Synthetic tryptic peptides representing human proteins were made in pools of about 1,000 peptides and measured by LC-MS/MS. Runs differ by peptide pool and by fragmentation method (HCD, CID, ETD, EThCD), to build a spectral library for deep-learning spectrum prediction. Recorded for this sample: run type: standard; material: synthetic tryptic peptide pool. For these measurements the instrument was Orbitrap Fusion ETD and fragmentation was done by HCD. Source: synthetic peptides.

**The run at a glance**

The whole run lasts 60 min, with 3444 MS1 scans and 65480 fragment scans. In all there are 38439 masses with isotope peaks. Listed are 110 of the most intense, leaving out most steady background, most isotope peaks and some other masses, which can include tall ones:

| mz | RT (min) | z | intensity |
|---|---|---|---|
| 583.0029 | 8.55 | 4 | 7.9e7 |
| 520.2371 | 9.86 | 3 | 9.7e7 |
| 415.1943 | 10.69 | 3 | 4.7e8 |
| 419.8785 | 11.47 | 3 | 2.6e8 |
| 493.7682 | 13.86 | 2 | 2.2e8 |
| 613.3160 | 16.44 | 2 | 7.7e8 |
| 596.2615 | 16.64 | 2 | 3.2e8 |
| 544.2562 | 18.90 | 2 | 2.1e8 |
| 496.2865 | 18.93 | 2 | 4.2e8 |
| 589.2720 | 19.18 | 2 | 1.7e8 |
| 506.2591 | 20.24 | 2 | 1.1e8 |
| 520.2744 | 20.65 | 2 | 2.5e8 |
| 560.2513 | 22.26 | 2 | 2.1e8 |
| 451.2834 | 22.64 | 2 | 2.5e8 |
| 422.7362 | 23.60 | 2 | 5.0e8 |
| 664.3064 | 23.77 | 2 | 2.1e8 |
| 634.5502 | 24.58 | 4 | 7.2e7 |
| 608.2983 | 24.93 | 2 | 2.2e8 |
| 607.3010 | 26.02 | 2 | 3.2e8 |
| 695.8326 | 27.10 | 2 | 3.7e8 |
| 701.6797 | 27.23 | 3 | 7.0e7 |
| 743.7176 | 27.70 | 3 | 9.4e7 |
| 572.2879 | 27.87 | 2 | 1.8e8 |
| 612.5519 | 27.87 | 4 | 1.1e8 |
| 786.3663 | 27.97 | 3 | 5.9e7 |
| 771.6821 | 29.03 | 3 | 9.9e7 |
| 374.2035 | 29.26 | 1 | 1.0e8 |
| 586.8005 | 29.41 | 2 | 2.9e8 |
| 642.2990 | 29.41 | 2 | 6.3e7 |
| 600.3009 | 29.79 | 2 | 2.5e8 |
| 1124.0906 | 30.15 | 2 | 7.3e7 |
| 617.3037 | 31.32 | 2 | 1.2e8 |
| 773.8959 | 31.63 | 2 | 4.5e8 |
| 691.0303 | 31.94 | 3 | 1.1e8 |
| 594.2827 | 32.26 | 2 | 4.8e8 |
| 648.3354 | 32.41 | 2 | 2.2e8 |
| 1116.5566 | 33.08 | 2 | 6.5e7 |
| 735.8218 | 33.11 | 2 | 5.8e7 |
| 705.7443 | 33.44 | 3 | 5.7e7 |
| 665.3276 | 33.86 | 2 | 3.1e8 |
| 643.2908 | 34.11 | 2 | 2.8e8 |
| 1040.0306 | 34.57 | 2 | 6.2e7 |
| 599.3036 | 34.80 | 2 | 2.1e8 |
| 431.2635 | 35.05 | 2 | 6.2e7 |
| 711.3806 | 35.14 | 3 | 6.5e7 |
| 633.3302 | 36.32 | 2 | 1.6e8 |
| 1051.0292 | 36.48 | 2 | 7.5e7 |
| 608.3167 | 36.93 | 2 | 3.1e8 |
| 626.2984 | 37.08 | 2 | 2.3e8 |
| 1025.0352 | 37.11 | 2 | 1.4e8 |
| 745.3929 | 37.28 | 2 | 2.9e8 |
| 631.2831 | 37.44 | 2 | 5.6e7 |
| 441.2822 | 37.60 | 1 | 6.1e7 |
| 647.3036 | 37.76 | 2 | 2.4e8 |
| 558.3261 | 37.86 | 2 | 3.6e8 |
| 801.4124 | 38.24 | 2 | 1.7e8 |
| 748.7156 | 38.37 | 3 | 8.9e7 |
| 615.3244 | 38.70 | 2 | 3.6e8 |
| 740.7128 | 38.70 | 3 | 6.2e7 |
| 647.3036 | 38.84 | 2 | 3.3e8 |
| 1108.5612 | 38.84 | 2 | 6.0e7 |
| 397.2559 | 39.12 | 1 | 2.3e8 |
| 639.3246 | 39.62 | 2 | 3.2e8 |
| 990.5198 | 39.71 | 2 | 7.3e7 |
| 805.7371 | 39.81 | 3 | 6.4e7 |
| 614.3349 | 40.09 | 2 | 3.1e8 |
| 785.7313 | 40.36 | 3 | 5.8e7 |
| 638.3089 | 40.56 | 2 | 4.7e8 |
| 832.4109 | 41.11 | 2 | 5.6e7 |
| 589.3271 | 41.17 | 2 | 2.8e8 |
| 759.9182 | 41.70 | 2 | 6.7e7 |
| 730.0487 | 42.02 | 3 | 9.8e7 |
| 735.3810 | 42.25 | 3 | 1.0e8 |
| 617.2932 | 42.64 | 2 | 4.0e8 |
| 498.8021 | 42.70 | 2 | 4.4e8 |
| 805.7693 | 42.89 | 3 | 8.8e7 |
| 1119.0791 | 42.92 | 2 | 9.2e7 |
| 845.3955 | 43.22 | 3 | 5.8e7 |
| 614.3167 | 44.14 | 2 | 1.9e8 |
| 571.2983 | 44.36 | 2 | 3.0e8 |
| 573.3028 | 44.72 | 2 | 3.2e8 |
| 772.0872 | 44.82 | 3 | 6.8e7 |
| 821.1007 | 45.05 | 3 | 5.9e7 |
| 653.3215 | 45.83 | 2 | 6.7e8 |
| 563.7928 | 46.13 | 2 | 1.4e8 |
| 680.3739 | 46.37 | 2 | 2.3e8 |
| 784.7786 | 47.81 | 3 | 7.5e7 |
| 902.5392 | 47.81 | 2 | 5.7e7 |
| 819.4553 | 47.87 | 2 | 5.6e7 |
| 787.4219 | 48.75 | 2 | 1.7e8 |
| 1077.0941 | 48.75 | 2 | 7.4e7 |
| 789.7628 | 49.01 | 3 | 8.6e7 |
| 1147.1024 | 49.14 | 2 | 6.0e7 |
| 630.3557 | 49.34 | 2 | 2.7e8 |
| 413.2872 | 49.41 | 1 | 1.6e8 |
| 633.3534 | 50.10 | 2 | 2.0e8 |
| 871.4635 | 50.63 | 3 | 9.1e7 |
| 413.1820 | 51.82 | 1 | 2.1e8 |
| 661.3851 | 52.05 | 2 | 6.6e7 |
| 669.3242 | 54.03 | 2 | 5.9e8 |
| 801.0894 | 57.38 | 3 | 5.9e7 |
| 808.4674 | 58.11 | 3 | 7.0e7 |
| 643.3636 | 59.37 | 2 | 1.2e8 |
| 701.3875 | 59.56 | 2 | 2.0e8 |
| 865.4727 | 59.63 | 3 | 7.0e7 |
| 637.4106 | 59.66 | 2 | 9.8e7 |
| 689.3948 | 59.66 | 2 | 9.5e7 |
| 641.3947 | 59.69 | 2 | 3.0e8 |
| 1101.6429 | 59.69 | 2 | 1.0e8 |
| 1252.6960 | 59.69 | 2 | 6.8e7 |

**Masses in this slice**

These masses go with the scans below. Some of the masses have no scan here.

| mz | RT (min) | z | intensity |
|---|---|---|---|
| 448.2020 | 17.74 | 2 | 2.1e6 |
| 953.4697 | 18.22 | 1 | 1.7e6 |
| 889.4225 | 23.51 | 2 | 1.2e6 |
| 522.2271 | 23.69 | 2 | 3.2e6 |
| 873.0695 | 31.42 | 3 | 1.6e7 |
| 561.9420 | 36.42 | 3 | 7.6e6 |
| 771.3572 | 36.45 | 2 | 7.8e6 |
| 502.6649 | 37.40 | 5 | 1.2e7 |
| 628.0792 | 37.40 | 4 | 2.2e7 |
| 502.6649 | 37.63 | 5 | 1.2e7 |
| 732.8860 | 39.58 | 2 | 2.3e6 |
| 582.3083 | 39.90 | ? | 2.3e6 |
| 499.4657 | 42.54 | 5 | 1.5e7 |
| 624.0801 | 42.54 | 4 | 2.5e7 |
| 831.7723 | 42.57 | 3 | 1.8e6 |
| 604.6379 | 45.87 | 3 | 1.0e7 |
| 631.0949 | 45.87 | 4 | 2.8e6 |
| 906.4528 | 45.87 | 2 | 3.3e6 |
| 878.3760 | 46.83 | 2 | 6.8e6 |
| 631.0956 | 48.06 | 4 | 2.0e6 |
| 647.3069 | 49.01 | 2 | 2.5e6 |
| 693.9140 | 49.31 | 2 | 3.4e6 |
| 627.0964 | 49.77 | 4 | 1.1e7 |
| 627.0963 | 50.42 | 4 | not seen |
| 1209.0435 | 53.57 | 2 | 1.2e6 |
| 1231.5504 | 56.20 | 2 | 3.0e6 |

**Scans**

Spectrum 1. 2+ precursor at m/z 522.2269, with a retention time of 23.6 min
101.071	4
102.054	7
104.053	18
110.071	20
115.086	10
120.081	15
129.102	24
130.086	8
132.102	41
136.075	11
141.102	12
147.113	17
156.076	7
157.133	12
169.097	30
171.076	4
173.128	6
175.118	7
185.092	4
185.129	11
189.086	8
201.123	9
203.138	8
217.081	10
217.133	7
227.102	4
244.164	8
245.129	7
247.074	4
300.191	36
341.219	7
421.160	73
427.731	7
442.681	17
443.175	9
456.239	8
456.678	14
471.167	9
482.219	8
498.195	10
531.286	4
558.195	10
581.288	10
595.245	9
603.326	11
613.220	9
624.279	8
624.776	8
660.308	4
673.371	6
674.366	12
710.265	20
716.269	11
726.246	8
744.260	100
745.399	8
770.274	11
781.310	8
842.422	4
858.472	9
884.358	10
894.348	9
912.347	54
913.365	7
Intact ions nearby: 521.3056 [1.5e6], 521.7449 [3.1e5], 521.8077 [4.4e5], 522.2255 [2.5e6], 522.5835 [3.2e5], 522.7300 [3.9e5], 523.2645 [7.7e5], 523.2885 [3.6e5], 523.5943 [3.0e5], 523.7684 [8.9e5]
Proposed sequence: MDSHSGEPAL 99%
Ion assignments: {"b7": 744.260, "b8(2+)": 421.160, "b9": 912.347, "y1": 132.102, "y3": 300.191, "internal-PA": 169.097, "immonium H": 110.071, "immonium M": 104.053, "b9(2+)": 456.678, "internal-PA-CO": 141.102, "y2-H2O": 185.129, "a7": 716.269, "a9": 884.358, "b5": 558.195, "a4": 443.175, "b9-H2O": 894.348, "b4": 471.167, "b7-H2O": 726.246, "y2": 203.138, "immonium E": 102.054, "b9 iso1": 913.365, "b2": 247.074, "internal-EP": 227.102}

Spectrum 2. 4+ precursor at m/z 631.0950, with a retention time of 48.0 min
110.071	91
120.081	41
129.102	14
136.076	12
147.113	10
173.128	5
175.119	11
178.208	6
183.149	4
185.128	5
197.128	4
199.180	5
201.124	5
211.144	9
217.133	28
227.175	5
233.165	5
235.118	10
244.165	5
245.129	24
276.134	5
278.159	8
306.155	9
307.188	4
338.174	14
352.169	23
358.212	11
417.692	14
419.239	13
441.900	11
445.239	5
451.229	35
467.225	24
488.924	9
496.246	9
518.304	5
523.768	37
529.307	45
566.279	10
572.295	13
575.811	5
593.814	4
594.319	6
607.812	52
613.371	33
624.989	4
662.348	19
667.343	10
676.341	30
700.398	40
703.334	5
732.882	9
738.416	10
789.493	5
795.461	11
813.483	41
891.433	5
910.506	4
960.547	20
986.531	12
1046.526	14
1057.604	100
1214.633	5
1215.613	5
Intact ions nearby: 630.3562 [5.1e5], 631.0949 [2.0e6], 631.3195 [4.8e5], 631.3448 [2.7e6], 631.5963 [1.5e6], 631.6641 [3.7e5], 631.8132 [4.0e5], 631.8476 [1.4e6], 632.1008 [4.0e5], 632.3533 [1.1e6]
Proposed sequence: HPM[Oxidation]ALHMVLPAHLPFLSPEVLR 98%
Ion assignments: {"y9": 1057.604, "immonium H": 110.071, "b11(2+)": 607.812, "y9(2+)": 529.307, "immonium F": 120.081, "y7": 813.483, "y6": 700.398, "b9(2+)": 523.768, "b12(3+)": 451.229, "y5": 613.371, "b12(2+)": 676.341, "internal-PF-CO": 217.133, "b8(2+)": 467.225, "internal-PF": 245.129, "b6(2+)": 352.169, "y8": 960.547, "b9": 1046.526, "b7(2+)": 417.692, "internal-LPAH": 419.239, "b10(2+)": 572.295, "y1": 175.119, "internal-LPF": 358.212, "b2": 235.118, "b12-H2O(2+)": 667.343, "y13(2+)": 738.416, "b5": 566.279, "b13(2+)": 732.882, "b13(3+)": 488.924, "internal-LP": 211.144, "internal-PAH": 306.155, "internal-LS-CO": 173.128, "b6": 703.334, "b11": 1214.633, "internal-AL": 185.128, "internal-PFLS": 445.239, "internal-LS": 201.124, "internal-LP-CO": 183.149, "y5(2+)": 307.188}

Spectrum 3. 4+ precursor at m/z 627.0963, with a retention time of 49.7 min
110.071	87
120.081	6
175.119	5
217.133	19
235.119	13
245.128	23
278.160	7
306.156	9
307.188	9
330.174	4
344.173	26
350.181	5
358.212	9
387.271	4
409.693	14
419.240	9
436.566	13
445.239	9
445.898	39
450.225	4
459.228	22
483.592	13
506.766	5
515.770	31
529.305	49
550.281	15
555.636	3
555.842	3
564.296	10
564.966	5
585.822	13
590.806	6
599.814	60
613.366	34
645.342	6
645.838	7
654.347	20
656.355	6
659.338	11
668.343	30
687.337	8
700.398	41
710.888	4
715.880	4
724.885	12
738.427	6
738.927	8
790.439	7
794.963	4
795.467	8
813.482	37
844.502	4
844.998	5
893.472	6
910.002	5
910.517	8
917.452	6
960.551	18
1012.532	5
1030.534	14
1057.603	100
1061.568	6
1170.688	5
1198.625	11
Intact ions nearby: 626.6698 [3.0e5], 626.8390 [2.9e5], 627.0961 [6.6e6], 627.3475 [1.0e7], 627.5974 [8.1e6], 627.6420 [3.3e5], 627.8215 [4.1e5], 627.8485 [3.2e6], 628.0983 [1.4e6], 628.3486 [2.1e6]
Compared with scan 2, the neutral mass is about 15.99 Da lighter. The peaks in common include scan 2's y5, y5(2+), y6, y7, y8, y9, y9(2+) and y13(2+). Shifted by that mass, divided by the ion's charge: scan 2's b5 to 550.281, b6 to 687.337, b6(2+) to 344.173, b7(2+) to 409.693, b8(2+) to 459.228.
Proposed sequence: HPMALHMVLPAHLPFLSPEVLR 99%
Ion assignments: {"y9": 1057.603, "immonium H": 110.071, "b11(2+)": 599.814, "y9(2+)": 529.305, "y6": 700.398, "b12(3+)": 445.898, "y7": 813.482, "y5": 613.366, "b9(2+)": 515.770, "b12(2+)": 668.343, "b6(2+)": 344.173, "internal-PF": 245.128, "b8(2+)": 459.228, "internal-PF-CO": 217.133, "y8": 960.551, "b5": 550.281, "b7(2+)": 409.693, "b9": 1030.534, "b2": 235.119, "b13(3+)": 483.592, "b13(2+)": 724.885, "b11": 1198.625, "b12-H2O(2+)": 659.338, "b10(2+)": 564.296, "internal-LPAH": 419.240, "internal-LPF": 358.212, "y5(2+)": 307.188, "internal-PAH": 306.156, "internal-PFLS": 445.239, "b6": 687.337, "y7-H2O": 795.467, "y13(2+) iso1": 738.927, "b8": 917.452, "y13(2+)": 738.427, "immonium F": 120.081, "b11-H2O(2+)": 590.806, "b9-H2O(2+)": 506.766, "y1": 175.119, "y10": 1170.688, "b15(3+)": 564.966, "y15(2+) iso1": 844.998, "y14(2+)": 794.963, "y15(2+)": 844.502, "y3": 387.271, "b8-H2O(2+)": 450.225, "b13-H2O(2+)": 715.880}

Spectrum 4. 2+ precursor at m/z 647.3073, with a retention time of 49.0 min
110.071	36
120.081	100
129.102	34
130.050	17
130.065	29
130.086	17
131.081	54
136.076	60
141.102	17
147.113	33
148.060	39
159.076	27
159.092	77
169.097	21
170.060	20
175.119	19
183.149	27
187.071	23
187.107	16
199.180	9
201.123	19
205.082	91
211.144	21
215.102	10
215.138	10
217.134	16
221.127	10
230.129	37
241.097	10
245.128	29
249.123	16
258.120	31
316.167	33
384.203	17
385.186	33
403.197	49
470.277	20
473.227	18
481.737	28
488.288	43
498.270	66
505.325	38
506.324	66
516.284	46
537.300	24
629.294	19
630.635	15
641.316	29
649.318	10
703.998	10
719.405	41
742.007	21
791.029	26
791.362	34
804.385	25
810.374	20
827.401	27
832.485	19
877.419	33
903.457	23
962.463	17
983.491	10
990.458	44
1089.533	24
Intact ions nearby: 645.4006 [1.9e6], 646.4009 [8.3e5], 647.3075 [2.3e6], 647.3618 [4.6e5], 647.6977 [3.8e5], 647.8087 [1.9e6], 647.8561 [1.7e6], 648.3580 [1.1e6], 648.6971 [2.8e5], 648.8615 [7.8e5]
Proposed sequence: WAFVHWYVGE 99%
Ion assignments: {"immonium F": 120.081, "y2": 205.082, "immonium W": 159.092, "immonium Y": 136.076, "b7": 990.458, "y1": 148.060, "a2": 230.129, "immonium H": 110.071, "b2": 258.120, "b5": 641.316, "b6": 827.401, "b8": 1089.533, "y2-H2O": 187.071, "internal-FVH": 384.203, "y1-H2O": 130.050, "a7": 962.463}

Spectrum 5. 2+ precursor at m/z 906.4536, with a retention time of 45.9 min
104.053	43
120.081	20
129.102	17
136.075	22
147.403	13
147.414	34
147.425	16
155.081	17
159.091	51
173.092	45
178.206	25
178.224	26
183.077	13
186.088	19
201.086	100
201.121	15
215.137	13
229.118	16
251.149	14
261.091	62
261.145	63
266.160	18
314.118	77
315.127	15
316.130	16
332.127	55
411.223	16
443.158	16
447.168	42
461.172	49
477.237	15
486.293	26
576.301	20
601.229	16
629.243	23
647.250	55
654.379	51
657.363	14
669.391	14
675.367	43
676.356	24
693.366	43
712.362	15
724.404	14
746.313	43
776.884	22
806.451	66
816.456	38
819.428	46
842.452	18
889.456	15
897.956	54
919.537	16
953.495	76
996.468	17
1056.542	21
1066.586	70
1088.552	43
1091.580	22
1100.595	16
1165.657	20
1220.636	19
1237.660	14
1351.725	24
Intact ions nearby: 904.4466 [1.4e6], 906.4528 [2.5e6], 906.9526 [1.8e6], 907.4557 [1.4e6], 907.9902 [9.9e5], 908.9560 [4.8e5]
Proposed sequence: EAMEWVIHKLNAEIE 99%
Ion assignments: {"b2": 201.086, "b3-H2O": 314.118, "y8": 953.495, "y9": 1066.586, "y2": 261.145, "internal-ME": 261.091, "b3": 332.127, "b5": 647.250, "parent-NH3(2+)": 897.956, "immonium W": 159.091, "b4": 461.172, "a2": 173.092, "immonium M": 104.053, "b6": 746.313, "internal-MEW": 447.168, "y7": 816.456, "b11(2+)": 676.356, "b11": 1351.725, "b5-H2O": 629.243, "y10": 1165.657, "internal-NA": 186.088, "b10-NH3": 1220.636, "internal-HK": 266.160, "b8": 996.468, "internal-EW": 316.130, "b4-H2O": 443.158, "internal-NAE": 315.127, "b10": 1237.660, "internal-IH": 251.149, "b2-H2O": 183.077}

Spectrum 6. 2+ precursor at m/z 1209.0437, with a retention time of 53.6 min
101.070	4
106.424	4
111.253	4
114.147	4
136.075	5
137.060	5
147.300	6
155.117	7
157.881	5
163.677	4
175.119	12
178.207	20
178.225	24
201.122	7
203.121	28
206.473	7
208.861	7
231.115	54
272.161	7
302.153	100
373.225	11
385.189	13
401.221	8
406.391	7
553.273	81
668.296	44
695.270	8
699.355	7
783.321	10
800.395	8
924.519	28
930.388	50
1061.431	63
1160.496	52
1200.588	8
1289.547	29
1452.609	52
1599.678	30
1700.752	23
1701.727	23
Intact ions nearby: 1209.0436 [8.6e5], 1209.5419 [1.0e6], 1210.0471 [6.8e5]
Proposed sequence: VMAVTSQTFYEVMFDDGSFSR 99%
Ion assignments: {"b3": 302.153, "y5": 553.273, "y9": 1061.431, "b2": 231.115, "y10": 1160.496, "y12": 1452.609, "y8": 930.388, "y6": 668.296, "y13": 1599.678, "y11": 1289.547, "a2": 203.121, "y1": 175.119, "a4": 373.225, "y7": 783.321, "b8-H2O": 800.395, "b4": 401.221, "internal-AVT": 272.161, "internal-VT": 201.122, "b7-H2O": 699.355, "immonium Y": 136.075, "immonium Q": 101.070}

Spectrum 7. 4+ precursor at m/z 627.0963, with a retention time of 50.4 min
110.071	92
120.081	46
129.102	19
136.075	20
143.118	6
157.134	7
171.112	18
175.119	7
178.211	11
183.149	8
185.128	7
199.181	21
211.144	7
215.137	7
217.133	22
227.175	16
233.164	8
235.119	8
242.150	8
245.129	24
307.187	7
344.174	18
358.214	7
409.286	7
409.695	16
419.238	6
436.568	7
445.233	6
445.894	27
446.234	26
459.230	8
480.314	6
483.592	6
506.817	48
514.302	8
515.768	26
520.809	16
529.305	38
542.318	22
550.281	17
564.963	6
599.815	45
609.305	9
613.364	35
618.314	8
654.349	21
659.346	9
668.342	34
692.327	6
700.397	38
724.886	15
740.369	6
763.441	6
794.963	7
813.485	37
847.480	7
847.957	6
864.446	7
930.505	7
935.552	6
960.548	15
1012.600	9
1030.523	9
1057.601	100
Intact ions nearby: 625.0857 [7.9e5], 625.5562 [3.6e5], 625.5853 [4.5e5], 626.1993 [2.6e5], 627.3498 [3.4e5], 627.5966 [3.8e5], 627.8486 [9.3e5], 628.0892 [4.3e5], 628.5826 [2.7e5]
The same precursor as scan 3. The peaks in common include scan 3's y5, y5(2+), y6, y7, y8, y9, y9(2+) and y14(2+).
Proposed sequence: HPMALHMVLPAHLPFLSPEVLR 99%
Ion assignments: {"y9": 1057.601, "immonium H": 110.071, "immonium F": 120.081, "b11(2+)": 599.815, "y9(2+)": 529.305, "y6": 700.397, "y7": 813.485, "y5": 613.364, "b12(2+)": 668.342, "b12(3+)": 445.894, "b12(3+) iso1": 446.234, "b9(2+)": 515.768, "internal-PF": 245.129, "internal-PF-CO": 217.133, "b6(2+)": 344.174, "b5": 550.281, "b7(2+)": 409.695, "y8": 960.548, "b13(2+)": 724.886, "b9": 1030.523, "b12-H2O(2+)": 659.346, "internal-LP-CO": 183.149, "b2": 235.119, "b8(2+)": 459.230, "internal-AL": 185.128, "internal-AL-CO": 157.134, "y14(2+)": 794.963, "y1": 175.119, "internal-LP": 211.144, "internal-LPF": 358.214, "y5(2+)": 307.187, "b13(3+)": 483.592, "b15(3+)": 564.963, "internal-LPAH": 419.238}

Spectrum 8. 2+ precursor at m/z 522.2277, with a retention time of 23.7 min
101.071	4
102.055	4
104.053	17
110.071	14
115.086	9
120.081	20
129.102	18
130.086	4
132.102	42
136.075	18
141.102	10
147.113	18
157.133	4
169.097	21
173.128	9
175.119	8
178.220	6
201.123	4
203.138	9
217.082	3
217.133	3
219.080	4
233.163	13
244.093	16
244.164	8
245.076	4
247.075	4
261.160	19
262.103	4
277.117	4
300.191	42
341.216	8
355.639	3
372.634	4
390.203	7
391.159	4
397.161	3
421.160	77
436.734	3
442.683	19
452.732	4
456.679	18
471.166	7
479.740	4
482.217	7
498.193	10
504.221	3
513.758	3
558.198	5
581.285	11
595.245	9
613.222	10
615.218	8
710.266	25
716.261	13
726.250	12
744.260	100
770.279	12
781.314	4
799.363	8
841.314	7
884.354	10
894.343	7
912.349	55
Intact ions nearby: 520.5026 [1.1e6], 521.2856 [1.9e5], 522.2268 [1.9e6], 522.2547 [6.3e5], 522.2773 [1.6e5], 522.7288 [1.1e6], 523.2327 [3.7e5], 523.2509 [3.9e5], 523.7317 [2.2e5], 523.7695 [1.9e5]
The same precursor as scan 1 and at about the same time. Recurring here: that scan's b5, b7, b8(2+), b9, b9(2+), y1, y2 and y3.
Proposed sequence: MDSHSGEPAL 99%
Ion assignments: {"b7": 744.260, "b8(2+)": 421.160, "b9": 912.349, "y3": 300.191, "y1": 132.102, "internal-PA": 169.097, "b9(2+)": 456.679, "immonium M": 104.053, "immonium H": 110.071, "a7": 716.261, "b7-H2O": 726.250, "internal-PA-CO": 141.102, "a9": 884.354, "y2": 203.138, "b6": 615.218, "b8": 841.314, "b4": 471.166, "b9-H2O": 894.343, "b5": 558.198, "b2": 247.075, "a2": 219.080, "immonium E": 102.055, "b7(2+)": 372.634}

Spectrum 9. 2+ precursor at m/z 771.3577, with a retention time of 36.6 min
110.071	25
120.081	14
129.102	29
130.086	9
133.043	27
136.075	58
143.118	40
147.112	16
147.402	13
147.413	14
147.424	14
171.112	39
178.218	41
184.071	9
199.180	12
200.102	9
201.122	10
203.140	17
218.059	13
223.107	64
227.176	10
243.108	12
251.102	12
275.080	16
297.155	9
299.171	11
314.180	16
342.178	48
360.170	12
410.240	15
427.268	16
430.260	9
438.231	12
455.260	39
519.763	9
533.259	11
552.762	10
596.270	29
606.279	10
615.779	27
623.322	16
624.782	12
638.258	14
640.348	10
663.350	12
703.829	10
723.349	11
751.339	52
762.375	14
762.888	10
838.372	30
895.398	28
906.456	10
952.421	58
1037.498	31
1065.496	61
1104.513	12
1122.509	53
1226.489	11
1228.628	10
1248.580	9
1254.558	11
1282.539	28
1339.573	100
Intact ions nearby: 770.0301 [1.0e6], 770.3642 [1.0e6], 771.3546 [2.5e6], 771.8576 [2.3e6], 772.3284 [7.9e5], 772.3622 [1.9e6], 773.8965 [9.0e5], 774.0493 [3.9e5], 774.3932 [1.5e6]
Proposed sequence: SYYSHLSGGLGC[Carbamidomethyl]GLA 99%
Ion assignments: {"b13": 1339.573, "a2": 223.107, "b10": 1065.496, "immonium Y": 136.075, "b9": 952.421, "b11": 1122.509, "b6": 751.339, "internal-GL-CO": 143.118, "internal-GL": 171.112, "a10": 1037.498, "b7": 838.372, "b12": 1282.539, "b8": 895.398, "immonium C(cam)": 133.043, "immonium H": 110.071, "y2": 203.140, "internal-GC[Carbamidomethyl]G": 275.080, "b5": 638.258, "internal-GC[Carbamidomethyl]": 218.059, "b2": 251.102, "b11-H2O": 1104.513, "a12": 1254.558, "b10(2+)": 533.259, "a6": 723.349, "b11-H2O(2+)": 552.762, "internal-LS": 201.122}

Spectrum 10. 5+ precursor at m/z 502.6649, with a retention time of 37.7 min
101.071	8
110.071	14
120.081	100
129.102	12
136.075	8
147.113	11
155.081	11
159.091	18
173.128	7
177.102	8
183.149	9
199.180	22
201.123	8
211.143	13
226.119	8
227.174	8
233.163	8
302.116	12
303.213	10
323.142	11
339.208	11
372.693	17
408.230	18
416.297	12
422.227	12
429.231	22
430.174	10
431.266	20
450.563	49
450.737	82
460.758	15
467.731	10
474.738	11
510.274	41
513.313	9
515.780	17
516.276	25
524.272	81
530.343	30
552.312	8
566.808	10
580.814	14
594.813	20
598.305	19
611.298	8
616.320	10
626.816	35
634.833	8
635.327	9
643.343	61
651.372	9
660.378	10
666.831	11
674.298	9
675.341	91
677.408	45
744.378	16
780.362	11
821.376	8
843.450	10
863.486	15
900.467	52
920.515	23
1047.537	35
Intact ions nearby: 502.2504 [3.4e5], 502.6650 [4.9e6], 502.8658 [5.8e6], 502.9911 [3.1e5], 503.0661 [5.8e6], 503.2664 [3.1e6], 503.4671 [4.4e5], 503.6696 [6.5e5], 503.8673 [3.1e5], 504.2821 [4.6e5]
Proposed sequence: LIHHDQVGFIPGM[Oxidation]QGWFNIRK 99%
Ion assignments: {"immonium F": 120.081, "y11(2+)": 675.341, "b8(2+)": 450.737, "b9(2+)": 524.272, "y11-CH4SO(2+)": 643.343, "b8": 900.467, "y11(3+)": 450.563, "y5": 677.408, "b9": 1047.537, "y10(2+)": 626.816, "y4": 530.343, "y8-NH3(2+)": 516.276, "y7": 920.515, "a2": 199.180, "y10-CH4SO(2+)": 594.813, "y9(2+)": 598.305, "immonium W": 159.091, "b6(2+)": 372.693, "b6": 744.378, "y6": 863.486, "y7(2+)": 460.758, "b10(2+)": 580.814, "immonium H": 110.071, "internal-IP": 211.143, "b7(2+)": 422.227, "internal-PGM[Oxidation]": 302.116, "y3": 416.297, "y1-H2O": 129.102, "y11-NH3(2+)": 666.831, "y1": 147.113, "y5(2+)": 339.208, "internal-PG": 155.081, "y2": 303.213, "y5-NH3": 660.378, "b7": 843.450, "internal-PGM[Oxidation]Q": 430.174, "b5": 616.320, "y4-NH3": 513.313, "internal-IP-CO": 183.149, "immonium Q": 101.071, "b2": 227.174}

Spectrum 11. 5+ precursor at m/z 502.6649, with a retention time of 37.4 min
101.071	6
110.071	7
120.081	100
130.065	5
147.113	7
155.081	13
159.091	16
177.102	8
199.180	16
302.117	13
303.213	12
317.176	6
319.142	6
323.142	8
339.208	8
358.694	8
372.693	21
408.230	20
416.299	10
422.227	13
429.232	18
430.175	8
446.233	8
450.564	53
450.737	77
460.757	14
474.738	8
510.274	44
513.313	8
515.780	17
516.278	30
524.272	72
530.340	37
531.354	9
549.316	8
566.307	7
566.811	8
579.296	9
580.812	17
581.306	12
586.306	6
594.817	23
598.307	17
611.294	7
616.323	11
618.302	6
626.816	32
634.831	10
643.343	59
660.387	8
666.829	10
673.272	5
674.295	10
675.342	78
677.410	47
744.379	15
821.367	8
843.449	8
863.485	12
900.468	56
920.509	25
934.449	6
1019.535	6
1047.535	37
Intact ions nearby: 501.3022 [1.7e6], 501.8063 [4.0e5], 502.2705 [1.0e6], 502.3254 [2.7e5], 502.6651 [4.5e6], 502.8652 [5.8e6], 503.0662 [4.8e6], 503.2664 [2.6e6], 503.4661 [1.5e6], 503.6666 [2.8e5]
Same precursor as scan 10 and at about the same time. Shared peaks include scan 10's y5(2+), y6, y7, y7(2+), y9(2+), y10(2+), y11(2+) and y11(3+).
Proposed sequence: LIHHDQVGFIPGM[Oxidation]QGWFNIRK 99%
Ion assignments: {"immonium F": 120.081, "y11(2+)": 675.342, "b8(2+)": 450.737, "b9(2+)": 524.272, "y11-CH4SO(2+)": 643.343, "b8": 900.468, "y11(3+)": 450.564, "y5": 677.410, "b9": 1047.535, "y4": 530.340, "y10(2+)": 626.816, "y8-NH3(2+)": 516.278, "y7": 920.509, "y10-CH4SO(2+)": 594.817, "b6(2+)": 372.693, "y9(2+)": 598.307, "b10(2+)": 580.812, "a2": 199.180, "immonium W": 159.091, "b6": 744.379, "y7(2+)": 460.757, "internal-PG": 155.081, "b7(2+)": 422.227, "internal-PGM[Oxidation]": 302.117, "y2": 303.213, "y6": 863.485, "b10(2+) iso1": 581.306, "b5": 616.323, "y3": 416.299, "y11-NH3(2+)": 666.829, "y9-CH4SO(2+) iso1": 566.811, "b7": 843.449, "y4-NH3": 513.313, "y5(2+)": 339.208, "y5-NH3": 660.387, "internal-PGM[Oxidation]Q": 430.175, "y9-CH4SO(2+)": 566.307, "y1": 147.113, "immonium H": 110.071, "a9": 1019.535, "immonium Q": 101.071, "y10-NH3(2+)": 618.302, "internal-PGM[Oxidation]QGW": 673.272}

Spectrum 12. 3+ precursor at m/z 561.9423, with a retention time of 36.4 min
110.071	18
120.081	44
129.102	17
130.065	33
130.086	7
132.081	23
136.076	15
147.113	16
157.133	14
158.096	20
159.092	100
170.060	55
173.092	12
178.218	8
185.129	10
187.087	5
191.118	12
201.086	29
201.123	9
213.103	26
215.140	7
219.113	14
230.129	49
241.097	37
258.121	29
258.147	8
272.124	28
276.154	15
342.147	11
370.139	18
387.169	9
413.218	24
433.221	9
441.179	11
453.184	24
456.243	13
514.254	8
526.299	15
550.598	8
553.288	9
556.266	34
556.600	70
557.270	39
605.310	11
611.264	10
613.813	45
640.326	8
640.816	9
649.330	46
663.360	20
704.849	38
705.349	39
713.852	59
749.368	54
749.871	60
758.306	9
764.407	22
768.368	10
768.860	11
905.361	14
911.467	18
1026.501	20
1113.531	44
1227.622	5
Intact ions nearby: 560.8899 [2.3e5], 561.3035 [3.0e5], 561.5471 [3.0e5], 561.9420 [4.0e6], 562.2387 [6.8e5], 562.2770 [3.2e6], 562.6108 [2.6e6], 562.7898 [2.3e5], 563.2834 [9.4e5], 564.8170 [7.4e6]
Proposed sequence: WAEALSDFTHLHEK 99%
Ion assignments: {"immonium W": 159.092, "y13(2+) iso1": 749.871, "y12(2+)": 713.852, "y13(2+)": 749.368, "a2": 230.129, "y11(2+)": 649.330, "y10(2+)": 613.813, "immonium F": 120.081, "y9": 1113.531, "y9(2+)": 557.270, "y12-NH3(2+)": 705.349, "parent-NH3(3+)": 556.266, "y2-NH3(2+)": 130.065, "internal-AE": 201.086, "b2": 258.121, "internal-AEA": 272.124, "y3": 413.218, "y6": 764.407, "y5": 663.360, "y8": 1026.501, "y7": 911.467, "immonium H": 110.071, "y1-H2O": 129.102, "y1": 147.113, "y2": 276.154, "y4": 526.299, "internal-AL-CO": 157.133, "y7(2+)": 456.243, "internal-AE-CO": 173.092, "internal-AL": 185.129, "y11-NH3(2+)": 640.816, "b3": 387.169, "y11(3+)": 433.221, "internal-LS": 201.123, "y2-H2O": 258.147, "y1-NH3": 130.086}

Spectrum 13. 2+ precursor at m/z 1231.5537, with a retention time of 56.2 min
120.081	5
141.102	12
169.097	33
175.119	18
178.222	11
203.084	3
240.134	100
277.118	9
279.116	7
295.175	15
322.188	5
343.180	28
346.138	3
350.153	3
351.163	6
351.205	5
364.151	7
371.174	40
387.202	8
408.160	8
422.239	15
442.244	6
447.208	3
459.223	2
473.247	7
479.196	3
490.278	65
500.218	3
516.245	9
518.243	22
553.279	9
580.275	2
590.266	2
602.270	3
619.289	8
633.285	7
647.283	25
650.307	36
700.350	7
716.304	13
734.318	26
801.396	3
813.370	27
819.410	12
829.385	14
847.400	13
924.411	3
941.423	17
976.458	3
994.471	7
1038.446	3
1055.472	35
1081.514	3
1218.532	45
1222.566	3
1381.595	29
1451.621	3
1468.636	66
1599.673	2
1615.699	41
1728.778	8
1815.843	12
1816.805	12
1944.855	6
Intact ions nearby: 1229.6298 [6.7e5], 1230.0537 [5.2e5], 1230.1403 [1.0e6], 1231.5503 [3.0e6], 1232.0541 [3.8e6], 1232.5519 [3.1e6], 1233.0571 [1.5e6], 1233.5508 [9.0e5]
Proposed sequence: PAAMFESLFSYYNQYC[Carbamidomethyl]PAFR 99%
Ion assignments: {"b3": 240.134, "y11": 1468.636, "y4": 490.278, "y9": 1218.532, "y12": 1615.699, "b4": 371.174, "y5": 650.307, "y8": 1055.472, "b2": 169.097, "y10": 1381.595, "a4": 343.180, "y6": 813.370, "b7": 734.318, "b6": 647.283, "b5": 518.243, "y1": 175.119, "y7": 941.423, "b8-H2O": 829.385, "b8": 847.400, "b7-H2O": 716.304, "a8": 819.410, "a2": 141.102, "internal-FE": 277.118, "y13": 1728.778, "a6": 619.289, "internal-MFE": 408.160, "internal-MF": 279.116, "internal-FES": 364.151, "y5-NH3": 633.285, "y4-NH3": 473.247, "b9": 994.471, "y15": 1944.855, "y2": 322.188, "immonium F": 120.081, "b9-H2O": 976.458, "internal-AMF": 350.153, "y8-NH3": 1038.446, "internal-AMFE": 479.196, "internal-FES-H2O": 346.138, "internal-AM": 203.084, "y7-NH3": 924.411}

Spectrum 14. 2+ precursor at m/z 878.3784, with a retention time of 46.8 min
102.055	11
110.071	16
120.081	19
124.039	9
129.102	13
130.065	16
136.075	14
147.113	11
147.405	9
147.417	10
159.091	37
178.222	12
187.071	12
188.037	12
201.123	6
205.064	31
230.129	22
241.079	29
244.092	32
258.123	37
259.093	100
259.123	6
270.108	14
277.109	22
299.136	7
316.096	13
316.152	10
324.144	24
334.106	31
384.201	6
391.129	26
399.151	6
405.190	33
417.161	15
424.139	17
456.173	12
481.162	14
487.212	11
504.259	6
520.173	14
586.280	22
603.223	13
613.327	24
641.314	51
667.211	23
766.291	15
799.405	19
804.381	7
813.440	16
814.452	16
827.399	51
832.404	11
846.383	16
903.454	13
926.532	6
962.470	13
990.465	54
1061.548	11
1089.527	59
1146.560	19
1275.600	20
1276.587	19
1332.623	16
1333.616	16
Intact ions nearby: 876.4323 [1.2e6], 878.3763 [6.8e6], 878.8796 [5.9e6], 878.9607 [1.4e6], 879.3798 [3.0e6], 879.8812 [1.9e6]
Against scan 4, the neutral mass is about 462.14 Da heavier. Recurring here: scan 4's b2, b5, b6, b7 and b8. Shifted by that mass: that scan's y2 to 667.211 (y6 here).
Proposed sequence: WAFVHWYVGEGM[Oxidation]EE 98%
Ion assignments: {"y2-H2O": 259.093, "b8": 1089.527, "b7": 990.465, "b5": 641.314, "b6": 827.399, "immonium W": 159.091, "b2": 258.123, "b3": 405.190, "internal-GEG": 244.092, "internal-EGM[Oxidation]": 334.106, "internal-GM[Oxidation]": 205.064, "internal-GEGM[Oxidation]": 391.129, "a5": 613.327, "internal-HW": 324.144, "y6": 667.211, "y2": 277.109, "a2": 230.129, "internal-VHWY": 586.280, "b10": 1275.600, "a6": 799.405, "b9": 1146.560, "b10 iso1": 1276.587, "immonium F": 120.081, "y3": 424.139, "parent-CH4SO(2+)": 846.383, "b11 iso1": 1333.616, "b11": 1332.623, "immonium H": 110.071, "y7": 766.291, "y4-CH4SO": 417.161, "immonium Y": 136.075, "y4": 481.162, "y6-CH4SO": 603.223, "internal-EGM[Oxidation]-H2O": 316.096, "a7": 962.470, "internal-GE": 187.071, "internal-HWY": 487.212, "a8": 1061.548, "immonium E": 102.055, "b2 iso1": 259.123, "internal-FVH": 384.201, "b4": 504.259}

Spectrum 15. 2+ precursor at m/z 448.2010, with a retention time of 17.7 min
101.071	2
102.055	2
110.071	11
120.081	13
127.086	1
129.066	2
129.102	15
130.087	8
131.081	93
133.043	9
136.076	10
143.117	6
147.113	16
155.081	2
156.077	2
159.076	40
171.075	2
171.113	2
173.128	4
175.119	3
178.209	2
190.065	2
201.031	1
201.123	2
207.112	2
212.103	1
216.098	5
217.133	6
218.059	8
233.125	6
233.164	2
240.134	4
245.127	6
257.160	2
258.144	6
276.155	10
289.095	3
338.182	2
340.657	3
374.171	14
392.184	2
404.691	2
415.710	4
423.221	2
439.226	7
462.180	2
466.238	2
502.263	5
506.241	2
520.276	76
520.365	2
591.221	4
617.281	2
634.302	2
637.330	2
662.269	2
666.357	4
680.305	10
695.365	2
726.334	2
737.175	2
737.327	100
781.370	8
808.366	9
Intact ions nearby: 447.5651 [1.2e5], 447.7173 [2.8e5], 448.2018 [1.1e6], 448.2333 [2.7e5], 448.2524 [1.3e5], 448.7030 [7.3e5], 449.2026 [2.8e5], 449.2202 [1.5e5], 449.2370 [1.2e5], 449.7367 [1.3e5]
Proposed sequence: SAGC[Carbamidomethyl]PFEK 99%
Ion assignments: {"y6": 737.327, "a2": 131.081, "y4": 520.276, "b2": 159.076, "y1": 147.113, "y1-H2O": 129.102, "internal-PFE": 374.171, "immonium F": 120.081, "y2": 276.155, "y5": 680.305, "y7": 808.366, "immonium C(cam)": 133.043, "internal-GC[Carbamidomethyl]": 218.059, "y1-NH3": 130.087, "y2-H2O": 258.144, "internal-PF": 245.127, "internal-PF-CO": 217.133, "b3": 216.098, "y4-H2O": 502.263, "y5(2+)": 340.657, "internal-AGC[Carbamidomethyl]": 289.095, "internal-AG-CO": 101.071, "y3": 423.221, "internal-GC[Carbamidomethyl]-CO": 190.065, "internal-GC[Carbamidomethyl]PF": 462.180, "internal-AG": 129.066, "immonium E": 102.055}

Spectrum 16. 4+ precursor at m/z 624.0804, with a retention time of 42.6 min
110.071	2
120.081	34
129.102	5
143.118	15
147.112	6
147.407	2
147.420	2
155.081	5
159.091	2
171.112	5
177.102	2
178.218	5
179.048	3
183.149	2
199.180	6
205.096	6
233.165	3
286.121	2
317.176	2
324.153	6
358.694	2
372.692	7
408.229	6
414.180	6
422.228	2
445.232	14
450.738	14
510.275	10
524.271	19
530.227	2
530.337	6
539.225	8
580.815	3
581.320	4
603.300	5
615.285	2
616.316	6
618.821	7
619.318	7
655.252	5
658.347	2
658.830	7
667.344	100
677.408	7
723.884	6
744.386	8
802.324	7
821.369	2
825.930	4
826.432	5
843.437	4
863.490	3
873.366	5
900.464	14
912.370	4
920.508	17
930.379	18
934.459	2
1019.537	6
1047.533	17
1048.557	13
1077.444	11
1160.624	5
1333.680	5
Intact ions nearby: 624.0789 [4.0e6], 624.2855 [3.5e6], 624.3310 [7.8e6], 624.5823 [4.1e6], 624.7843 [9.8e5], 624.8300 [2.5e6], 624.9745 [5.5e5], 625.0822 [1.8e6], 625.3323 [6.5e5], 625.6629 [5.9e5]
Compared with scan 10, this peptide measures about 16.00 Da lighter. Shared peaks include that scan's b9, b9(2+), b10(2+), y1, y4, y5, y6 and y7. Moved by the same mass, divided by the ion's charge: that scan's y10(2+) to 618.821, y11(2+) to 667.344, y11(3+) to 445.232.
Proposed sequence: LIHHDQVGFIPGMQGWFNIRK 99%
Ion assignments: {"y11(2+)": 667.344, "immonium F": 120.081, "b9(2+)": 524.271, "b9": 1047.533, "y7": 920.508, "y11(3+)": 445.232, "b8(2+)": 450.738, "b8": 900.464, "y8": 1048.557, "b6": 744.386, "b6(2+)": 372.692, "y11-NH3(2+)": 658.830, "y5": 677.408, "y10(2+) iso1": 619.318, "y10(2+)": 618.821, "a9": 1019.537, "internal-GF": 205.096, "y4": 530.337, "b5": 616.316, "internal-PGMQ": 414.180, "a2": 199.180, "y12(2+)": 723.884, "y1": 147.112, "y11": 1333.680, "internal-PG": 155.081, "y14(2+) iso1": 826.432, "b10": 1160.624, "y1-H2O": 129.102, "y14(2+)": 825.930, "b7": 843.437, "y6": 863.490, "b10(2+)": 580.815, "internal-GF-CO": 177.102, "immonium W": 159.091, "internal-PGM": 286.121, "b7(2+)": 422.228, "immonium H": 110.071}

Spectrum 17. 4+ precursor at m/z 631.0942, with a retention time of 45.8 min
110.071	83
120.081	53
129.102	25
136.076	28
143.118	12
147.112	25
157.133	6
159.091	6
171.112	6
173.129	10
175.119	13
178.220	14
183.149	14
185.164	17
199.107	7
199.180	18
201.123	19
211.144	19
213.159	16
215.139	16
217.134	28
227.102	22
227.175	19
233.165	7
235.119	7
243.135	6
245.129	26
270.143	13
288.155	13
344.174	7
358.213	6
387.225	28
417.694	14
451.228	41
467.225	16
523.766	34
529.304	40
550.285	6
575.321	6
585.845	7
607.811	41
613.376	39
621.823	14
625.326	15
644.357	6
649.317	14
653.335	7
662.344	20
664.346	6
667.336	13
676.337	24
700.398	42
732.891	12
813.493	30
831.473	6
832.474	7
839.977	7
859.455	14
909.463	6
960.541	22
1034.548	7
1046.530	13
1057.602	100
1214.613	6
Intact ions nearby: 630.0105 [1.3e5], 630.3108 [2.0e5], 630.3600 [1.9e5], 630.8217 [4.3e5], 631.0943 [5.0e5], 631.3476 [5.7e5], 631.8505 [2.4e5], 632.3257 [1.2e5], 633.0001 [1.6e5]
The same precursor as scan 2, but 2 min earlier. A modification may sit on another residue here, which would move the fragments between the two sites. Recurring here: scan 2's b13(2+), y1, y5, y6, y7, y8, y9 and y9(2+).
Proposed sequence: HPMALHM[Oxidation]VLPAHLPFLSPEVLR 98%
Ion assignments: {"y9": 1057.602, "immonium H": 110.071, "immonium F": 120.081, "y6": 700.398, "b12(3+)": 451.228, "b11(2+)": 607.811, "y9(2+)": 529.304, "y5": 613.376, "b9(2+)": 523.766, "y7": 813.493, "internal-PF-CO": 217.134, "internal-PF": 245.129, "b12(2+)": 676.337, "internal-PE": 227.102, "y8": 960.541, "internal-LS": 201.123, "internal-LP": 211.144, "internal-VL-CO": 185.164, "internal-VL": 213.159, "b8(2+)": 467.225, "internal-LP-CO": 183.149, "b7(2+)": 417.694, "y1": 175.119, "b9": 1046.530, "b12-H2O(2+)": 667.336, "b13(2+)": 732.891, "internal-LS-CO": 173.129, "b2": 235.119, "internal-PE-CO": 199.107, "y10(2+)": 585.845, "b6(2+)": 344.174, "b5": 550.285, "internal-LPF": 358.213, "b11": 1214.613}

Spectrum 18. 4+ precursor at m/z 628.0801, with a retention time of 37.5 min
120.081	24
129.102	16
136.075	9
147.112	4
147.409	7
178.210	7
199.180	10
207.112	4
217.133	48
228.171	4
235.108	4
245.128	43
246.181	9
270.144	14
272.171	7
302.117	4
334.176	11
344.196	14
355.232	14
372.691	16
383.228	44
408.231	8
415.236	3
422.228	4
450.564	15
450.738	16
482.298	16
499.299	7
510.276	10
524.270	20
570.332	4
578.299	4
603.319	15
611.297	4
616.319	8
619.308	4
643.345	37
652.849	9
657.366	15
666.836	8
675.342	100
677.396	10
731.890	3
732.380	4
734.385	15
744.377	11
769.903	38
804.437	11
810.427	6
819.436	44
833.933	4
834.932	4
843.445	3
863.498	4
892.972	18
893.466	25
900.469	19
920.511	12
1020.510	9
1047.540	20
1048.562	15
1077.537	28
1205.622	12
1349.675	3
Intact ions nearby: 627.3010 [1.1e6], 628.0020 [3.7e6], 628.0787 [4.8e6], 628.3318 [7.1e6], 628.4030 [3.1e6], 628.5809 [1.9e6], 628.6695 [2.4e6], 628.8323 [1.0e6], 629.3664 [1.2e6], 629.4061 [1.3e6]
The same neutral mass as scan 10, in a different charge state and at about the same time. The peaks in common include scan 10's b8(2+), b9, b9(2+), y1, y6, y7, y11(2+) and y11(3+).
Proposed sequence: LIHHDQVGFIPGM[Oxidation]QGWFNIRK 98%
Ion assignments: {"y11(2+)": 675.342, "y11-CH4SO(2+)": 643.345, "immonium F": 120.081, "b9(2+)": 524.270, "b9": 1047.540, "b8": 900.469, "b8(2+)": 450.738, "y1-H2O": 129.102, "b6(2+)": 372.691, "y11(3+)": 450.564, "y8": 1048.562, "y7": 920.511, "b6": 744.377, "a2": 199.180, "y11-NH3(2+)": 666.836, "b5": 616.319, "y1": 147.112, "b7(2+)": 422.228, "y12(2+) iso1": 732.380, "y14(2+)": 833.933, "internal-PGM[Oxidation]": 302.117, "y6": 863.498, "b7": 843.445, "y12(2+)": 731.890, "internal-GFIP": 415.236, "y11": 1349.675}

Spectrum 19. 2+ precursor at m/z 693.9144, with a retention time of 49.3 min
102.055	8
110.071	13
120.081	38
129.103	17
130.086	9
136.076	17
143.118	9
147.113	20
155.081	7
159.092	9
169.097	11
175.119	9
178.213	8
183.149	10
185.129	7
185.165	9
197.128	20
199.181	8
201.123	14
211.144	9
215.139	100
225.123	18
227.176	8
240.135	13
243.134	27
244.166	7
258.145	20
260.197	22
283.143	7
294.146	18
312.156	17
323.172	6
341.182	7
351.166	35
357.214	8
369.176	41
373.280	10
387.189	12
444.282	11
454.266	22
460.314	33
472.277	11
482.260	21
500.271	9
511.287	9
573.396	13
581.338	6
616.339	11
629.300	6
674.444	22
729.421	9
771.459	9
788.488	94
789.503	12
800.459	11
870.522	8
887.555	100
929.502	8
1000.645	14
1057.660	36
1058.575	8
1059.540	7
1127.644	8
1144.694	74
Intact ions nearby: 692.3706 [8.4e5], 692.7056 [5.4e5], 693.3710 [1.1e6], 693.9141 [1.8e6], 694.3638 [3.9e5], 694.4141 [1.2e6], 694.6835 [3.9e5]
Proposed sequence: ELSGLVNTISILK 99%
Ion assignments: {"a2": 215.139, "y8": 887.555, "y7": 788.488, "y11": 1144.694, "b4-H2O": 369.176, "y10": 1057.660, "y4": 460.314, "b2": 243.134, "y6": 674.444, "y2": 260.197, "b5-H2O": 482.260, "internal-LSG": 258.145, "y1": 147.113, "b2-H2O": 225.123, "y1-H2O": 129.103, "b3-H2O": 312.156, "y9": 1000.645, "internal-LS": 201.123, "internal-LSG-H2O": 240.135, "y5": 573.396, "y7 iso1": 789.503, "b4": 387.189, "a5": 472.277, "y8(2+)": 444.282, "y3": 373.280, "y1-NH3": 130.086, "y7-NH3": 771.459, "b5": 500.271, "a1": 102.055, "y8-NH3": 870.522, "internal-SGLV": 357.214, "internal-IL-CO": 199.181, "internal-IL": 227.176}

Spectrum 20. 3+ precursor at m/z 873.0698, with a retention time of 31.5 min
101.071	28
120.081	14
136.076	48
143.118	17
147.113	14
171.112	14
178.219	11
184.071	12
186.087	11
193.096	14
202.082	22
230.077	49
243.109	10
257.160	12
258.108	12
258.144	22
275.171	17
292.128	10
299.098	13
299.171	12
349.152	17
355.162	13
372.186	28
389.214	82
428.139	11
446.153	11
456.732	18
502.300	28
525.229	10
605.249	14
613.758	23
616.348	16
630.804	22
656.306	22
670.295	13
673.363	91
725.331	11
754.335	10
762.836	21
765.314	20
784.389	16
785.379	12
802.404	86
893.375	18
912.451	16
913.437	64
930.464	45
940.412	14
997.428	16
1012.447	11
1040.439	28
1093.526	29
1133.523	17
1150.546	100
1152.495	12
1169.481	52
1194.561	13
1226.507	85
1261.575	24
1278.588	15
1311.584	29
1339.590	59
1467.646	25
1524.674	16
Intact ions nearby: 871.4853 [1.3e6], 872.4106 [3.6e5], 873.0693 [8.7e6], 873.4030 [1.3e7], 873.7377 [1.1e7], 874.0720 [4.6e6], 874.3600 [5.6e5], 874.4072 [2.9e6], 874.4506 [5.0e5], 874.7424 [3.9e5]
Proposed sequence: NDSEYRQFEGLQGYQEGNINQK 99%
Ion assignments: {"y10": 1150.546, "y6": 673.363, "y7": 802.404, "b10": 1226.507, "y3": 389.214, "y8-NH3": 913.437, "b11": 1339.590, "b9": 1169.481, "b2": 230.077, "immonium Y": 136.076, "y8": 930.464, "a11": 1311.584, "y9": 1093.526, "b8": 1040.439, "y4": 502.300, "immonium Q": 101.071, "y3-NH3": 372.186, "b12": 1467.646, "y11-NH3": 1261.575, "b10(2+)": 613.758, "y2-NH3": 258.144, "y11-H2O(2+)": 630.804, "a2": 202.082, "b13(2+)": 762.836, "b6": 765.314, "y8-H2O(2+)": 456.732, "b7": 893.375, "y10-NH3": 1133.523, "y2": 275.171, "internal-QGY": 349.152, "internal-GL-CO": 143.118, "y7-H2O": 784.389, "y8-H2O": 912.451, "b13": 1524.674, "y5": 616.348, "b10-NH3(2+)": 605.249, "y1": 147.113, "immonium F": 120.081, "internal-GL": 171.112, "b3-H2O": 299.098, "y20(2+)": 1194.561, "b11(2+)": 670.295, "internal-GLQ": 299.171, "y7-NH3": 785.379, "internal-QE": 258.108, "y2-H2O": 257.160, "b12-H2O(2+)": 725.331, "b4": 446.153, "a8": 1012.447, "internal-QG": 186.087, "b4-H2O": 428.139, "internal-YQ": 292.128, "internal-NQ": 243.109}

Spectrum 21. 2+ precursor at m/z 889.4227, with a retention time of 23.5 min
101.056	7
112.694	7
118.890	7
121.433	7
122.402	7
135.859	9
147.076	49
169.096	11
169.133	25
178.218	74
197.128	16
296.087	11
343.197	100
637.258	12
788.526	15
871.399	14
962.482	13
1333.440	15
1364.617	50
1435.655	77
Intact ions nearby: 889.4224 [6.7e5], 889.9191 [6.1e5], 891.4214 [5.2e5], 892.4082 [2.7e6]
Proposed sequence: SNLPVHQDASEGEAPVQ 90%
Ion assignments: {"y3": 343.197, "b14": 1435.655, "b13": 1364.617, "y1": 147.076, "internal-PV-CO": 169.133, "internal-PV": 197.128, "b9": 962.482, "internal-AP": 169.096}

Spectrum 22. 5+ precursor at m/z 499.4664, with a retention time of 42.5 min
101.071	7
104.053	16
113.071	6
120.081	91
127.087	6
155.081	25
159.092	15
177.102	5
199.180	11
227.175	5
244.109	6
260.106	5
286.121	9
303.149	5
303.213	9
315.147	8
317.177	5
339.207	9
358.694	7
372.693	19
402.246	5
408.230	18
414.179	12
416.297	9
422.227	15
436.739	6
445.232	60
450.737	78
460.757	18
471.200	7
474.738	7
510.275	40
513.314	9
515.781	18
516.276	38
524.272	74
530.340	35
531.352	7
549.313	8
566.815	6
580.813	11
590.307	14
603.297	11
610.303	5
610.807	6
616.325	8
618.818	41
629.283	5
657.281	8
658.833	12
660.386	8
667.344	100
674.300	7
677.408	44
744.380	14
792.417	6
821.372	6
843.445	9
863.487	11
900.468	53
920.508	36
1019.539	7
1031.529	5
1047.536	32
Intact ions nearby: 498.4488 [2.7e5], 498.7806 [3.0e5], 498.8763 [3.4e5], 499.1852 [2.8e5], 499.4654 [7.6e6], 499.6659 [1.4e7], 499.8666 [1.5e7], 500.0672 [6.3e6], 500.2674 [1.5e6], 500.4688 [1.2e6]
The same neutral mass as scan 16, at another charge and at about the same time. Shared peaks include scan 16's b10(2+), y4, y5, y6, y7, y10(2+), y11(2+) and y11(3+).
Proposed sequence: LIHHDQVGFIPGMQGWFNIRK 99%
Ion assignments: {"y11(2+)": 667.344, "immonium F": 120.081, "b8(2+)": 450.737, "b9(2+)": 524.272, "y11(3+)": 445.232, "b8": 900.468, "y5": 677.408, "y10(2+)": 618.818, "y8-NH3(2+)": 516.276, "y7": 920.508, "y4": 530.340, "b9": 1047.536, "internal-PG": 155.081, "b6(2+)": 372.693, "y7(2+)": 460.757, "immonium M": 104.053, "immonium W": 159.092, "b7(2+)": 422.227, "y9(2+)": 590.307, "b6": 744.380, "y11-NH3(2+)": 658.833, "internal-PGMQ": 414.179, "y6": 863.487, "b10(2+)": 580.813, "a2": 199.180, "y2": 303.213, "internal-PGM": 286.121, "y4-NH3": 513.314, "y3": 416.297, "y5(2+)": 339.207, "b7": 843.445, "b5": 616.325, "internal-PGMQGW": 657.281, "y5-NH3": 660.386, "immonium Q": 101.071, "y4 iso1": 531.352, "internal-PGMQG": 471.200, "a9": 1019.539, "internal-GW": 244.109, "internal-PG-CO": 127.087, "y10-NH3(2+) iso1": 610.807, "y10-NH3(2+)": 610.303, "b2": 227.175, "internal-MQ": 260.106}

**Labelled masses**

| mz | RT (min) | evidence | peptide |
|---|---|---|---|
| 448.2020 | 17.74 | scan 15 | SAGC[Carbamidomethyl]PFEK |
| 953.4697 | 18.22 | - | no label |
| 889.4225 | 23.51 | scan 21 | SNLPVHQDASEGEAPVQ |
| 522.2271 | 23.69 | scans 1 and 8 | MDSHSGEPAL |
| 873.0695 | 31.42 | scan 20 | NDSEYRQFEGLQGYQEGNINQK |
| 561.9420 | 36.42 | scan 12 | WAEALSDFTHLHEK |
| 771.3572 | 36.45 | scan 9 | SYYSHLSGGLGC[Carbamidomethyl]GLA |
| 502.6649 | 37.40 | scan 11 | LIHHDQVGFIPGM[Oxidation]QGWFNIRK |
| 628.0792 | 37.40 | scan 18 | LIHHDQVGFIPGM[Oxidation]QGWFNIRK |
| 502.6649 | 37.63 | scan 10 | LIHHDQVGFIPGM[Oxidation]QGWFNIRK |
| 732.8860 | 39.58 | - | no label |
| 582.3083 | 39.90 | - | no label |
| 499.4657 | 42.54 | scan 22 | LIHHDQVGFIPGMQGWFNIRK |
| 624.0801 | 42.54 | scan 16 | LIHHDQVGFIPGMQGWFNIRK |
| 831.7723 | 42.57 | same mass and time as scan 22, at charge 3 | LIHHDQVGFIPGMQGWFNIRK |
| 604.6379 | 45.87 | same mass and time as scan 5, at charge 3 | EAMEWVIHKLNAEIE |
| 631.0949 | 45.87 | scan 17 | HPMALHM[Oxidation]VLPAHLPFLSPEVLR |
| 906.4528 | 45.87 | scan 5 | EAMEWVIHKLNAEIE |
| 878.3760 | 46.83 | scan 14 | WAFVHWYVGEGM[Oxidation]EE |
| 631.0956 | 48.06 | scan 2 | HPM[Oxidation]ALHMVLPAHLPFLSPEVLR |
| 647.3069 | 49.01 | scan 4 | WAFVHWYVGE |
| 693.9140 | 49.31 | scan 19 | ELSGLVNTISILK |
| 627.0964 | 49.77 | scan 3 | HPMALHMVLPAHLPFLSPEVLR |
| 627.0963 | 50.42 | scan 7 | HPMALHMVLPAHLPFLSPEVLR |
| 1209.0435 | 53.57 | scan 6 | VMAVTSQTFYEVMFDDGSFSR |
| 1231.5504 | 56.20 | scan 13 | PAAMFESLFSYYNQYC[Carbamidomethyl]PAFR |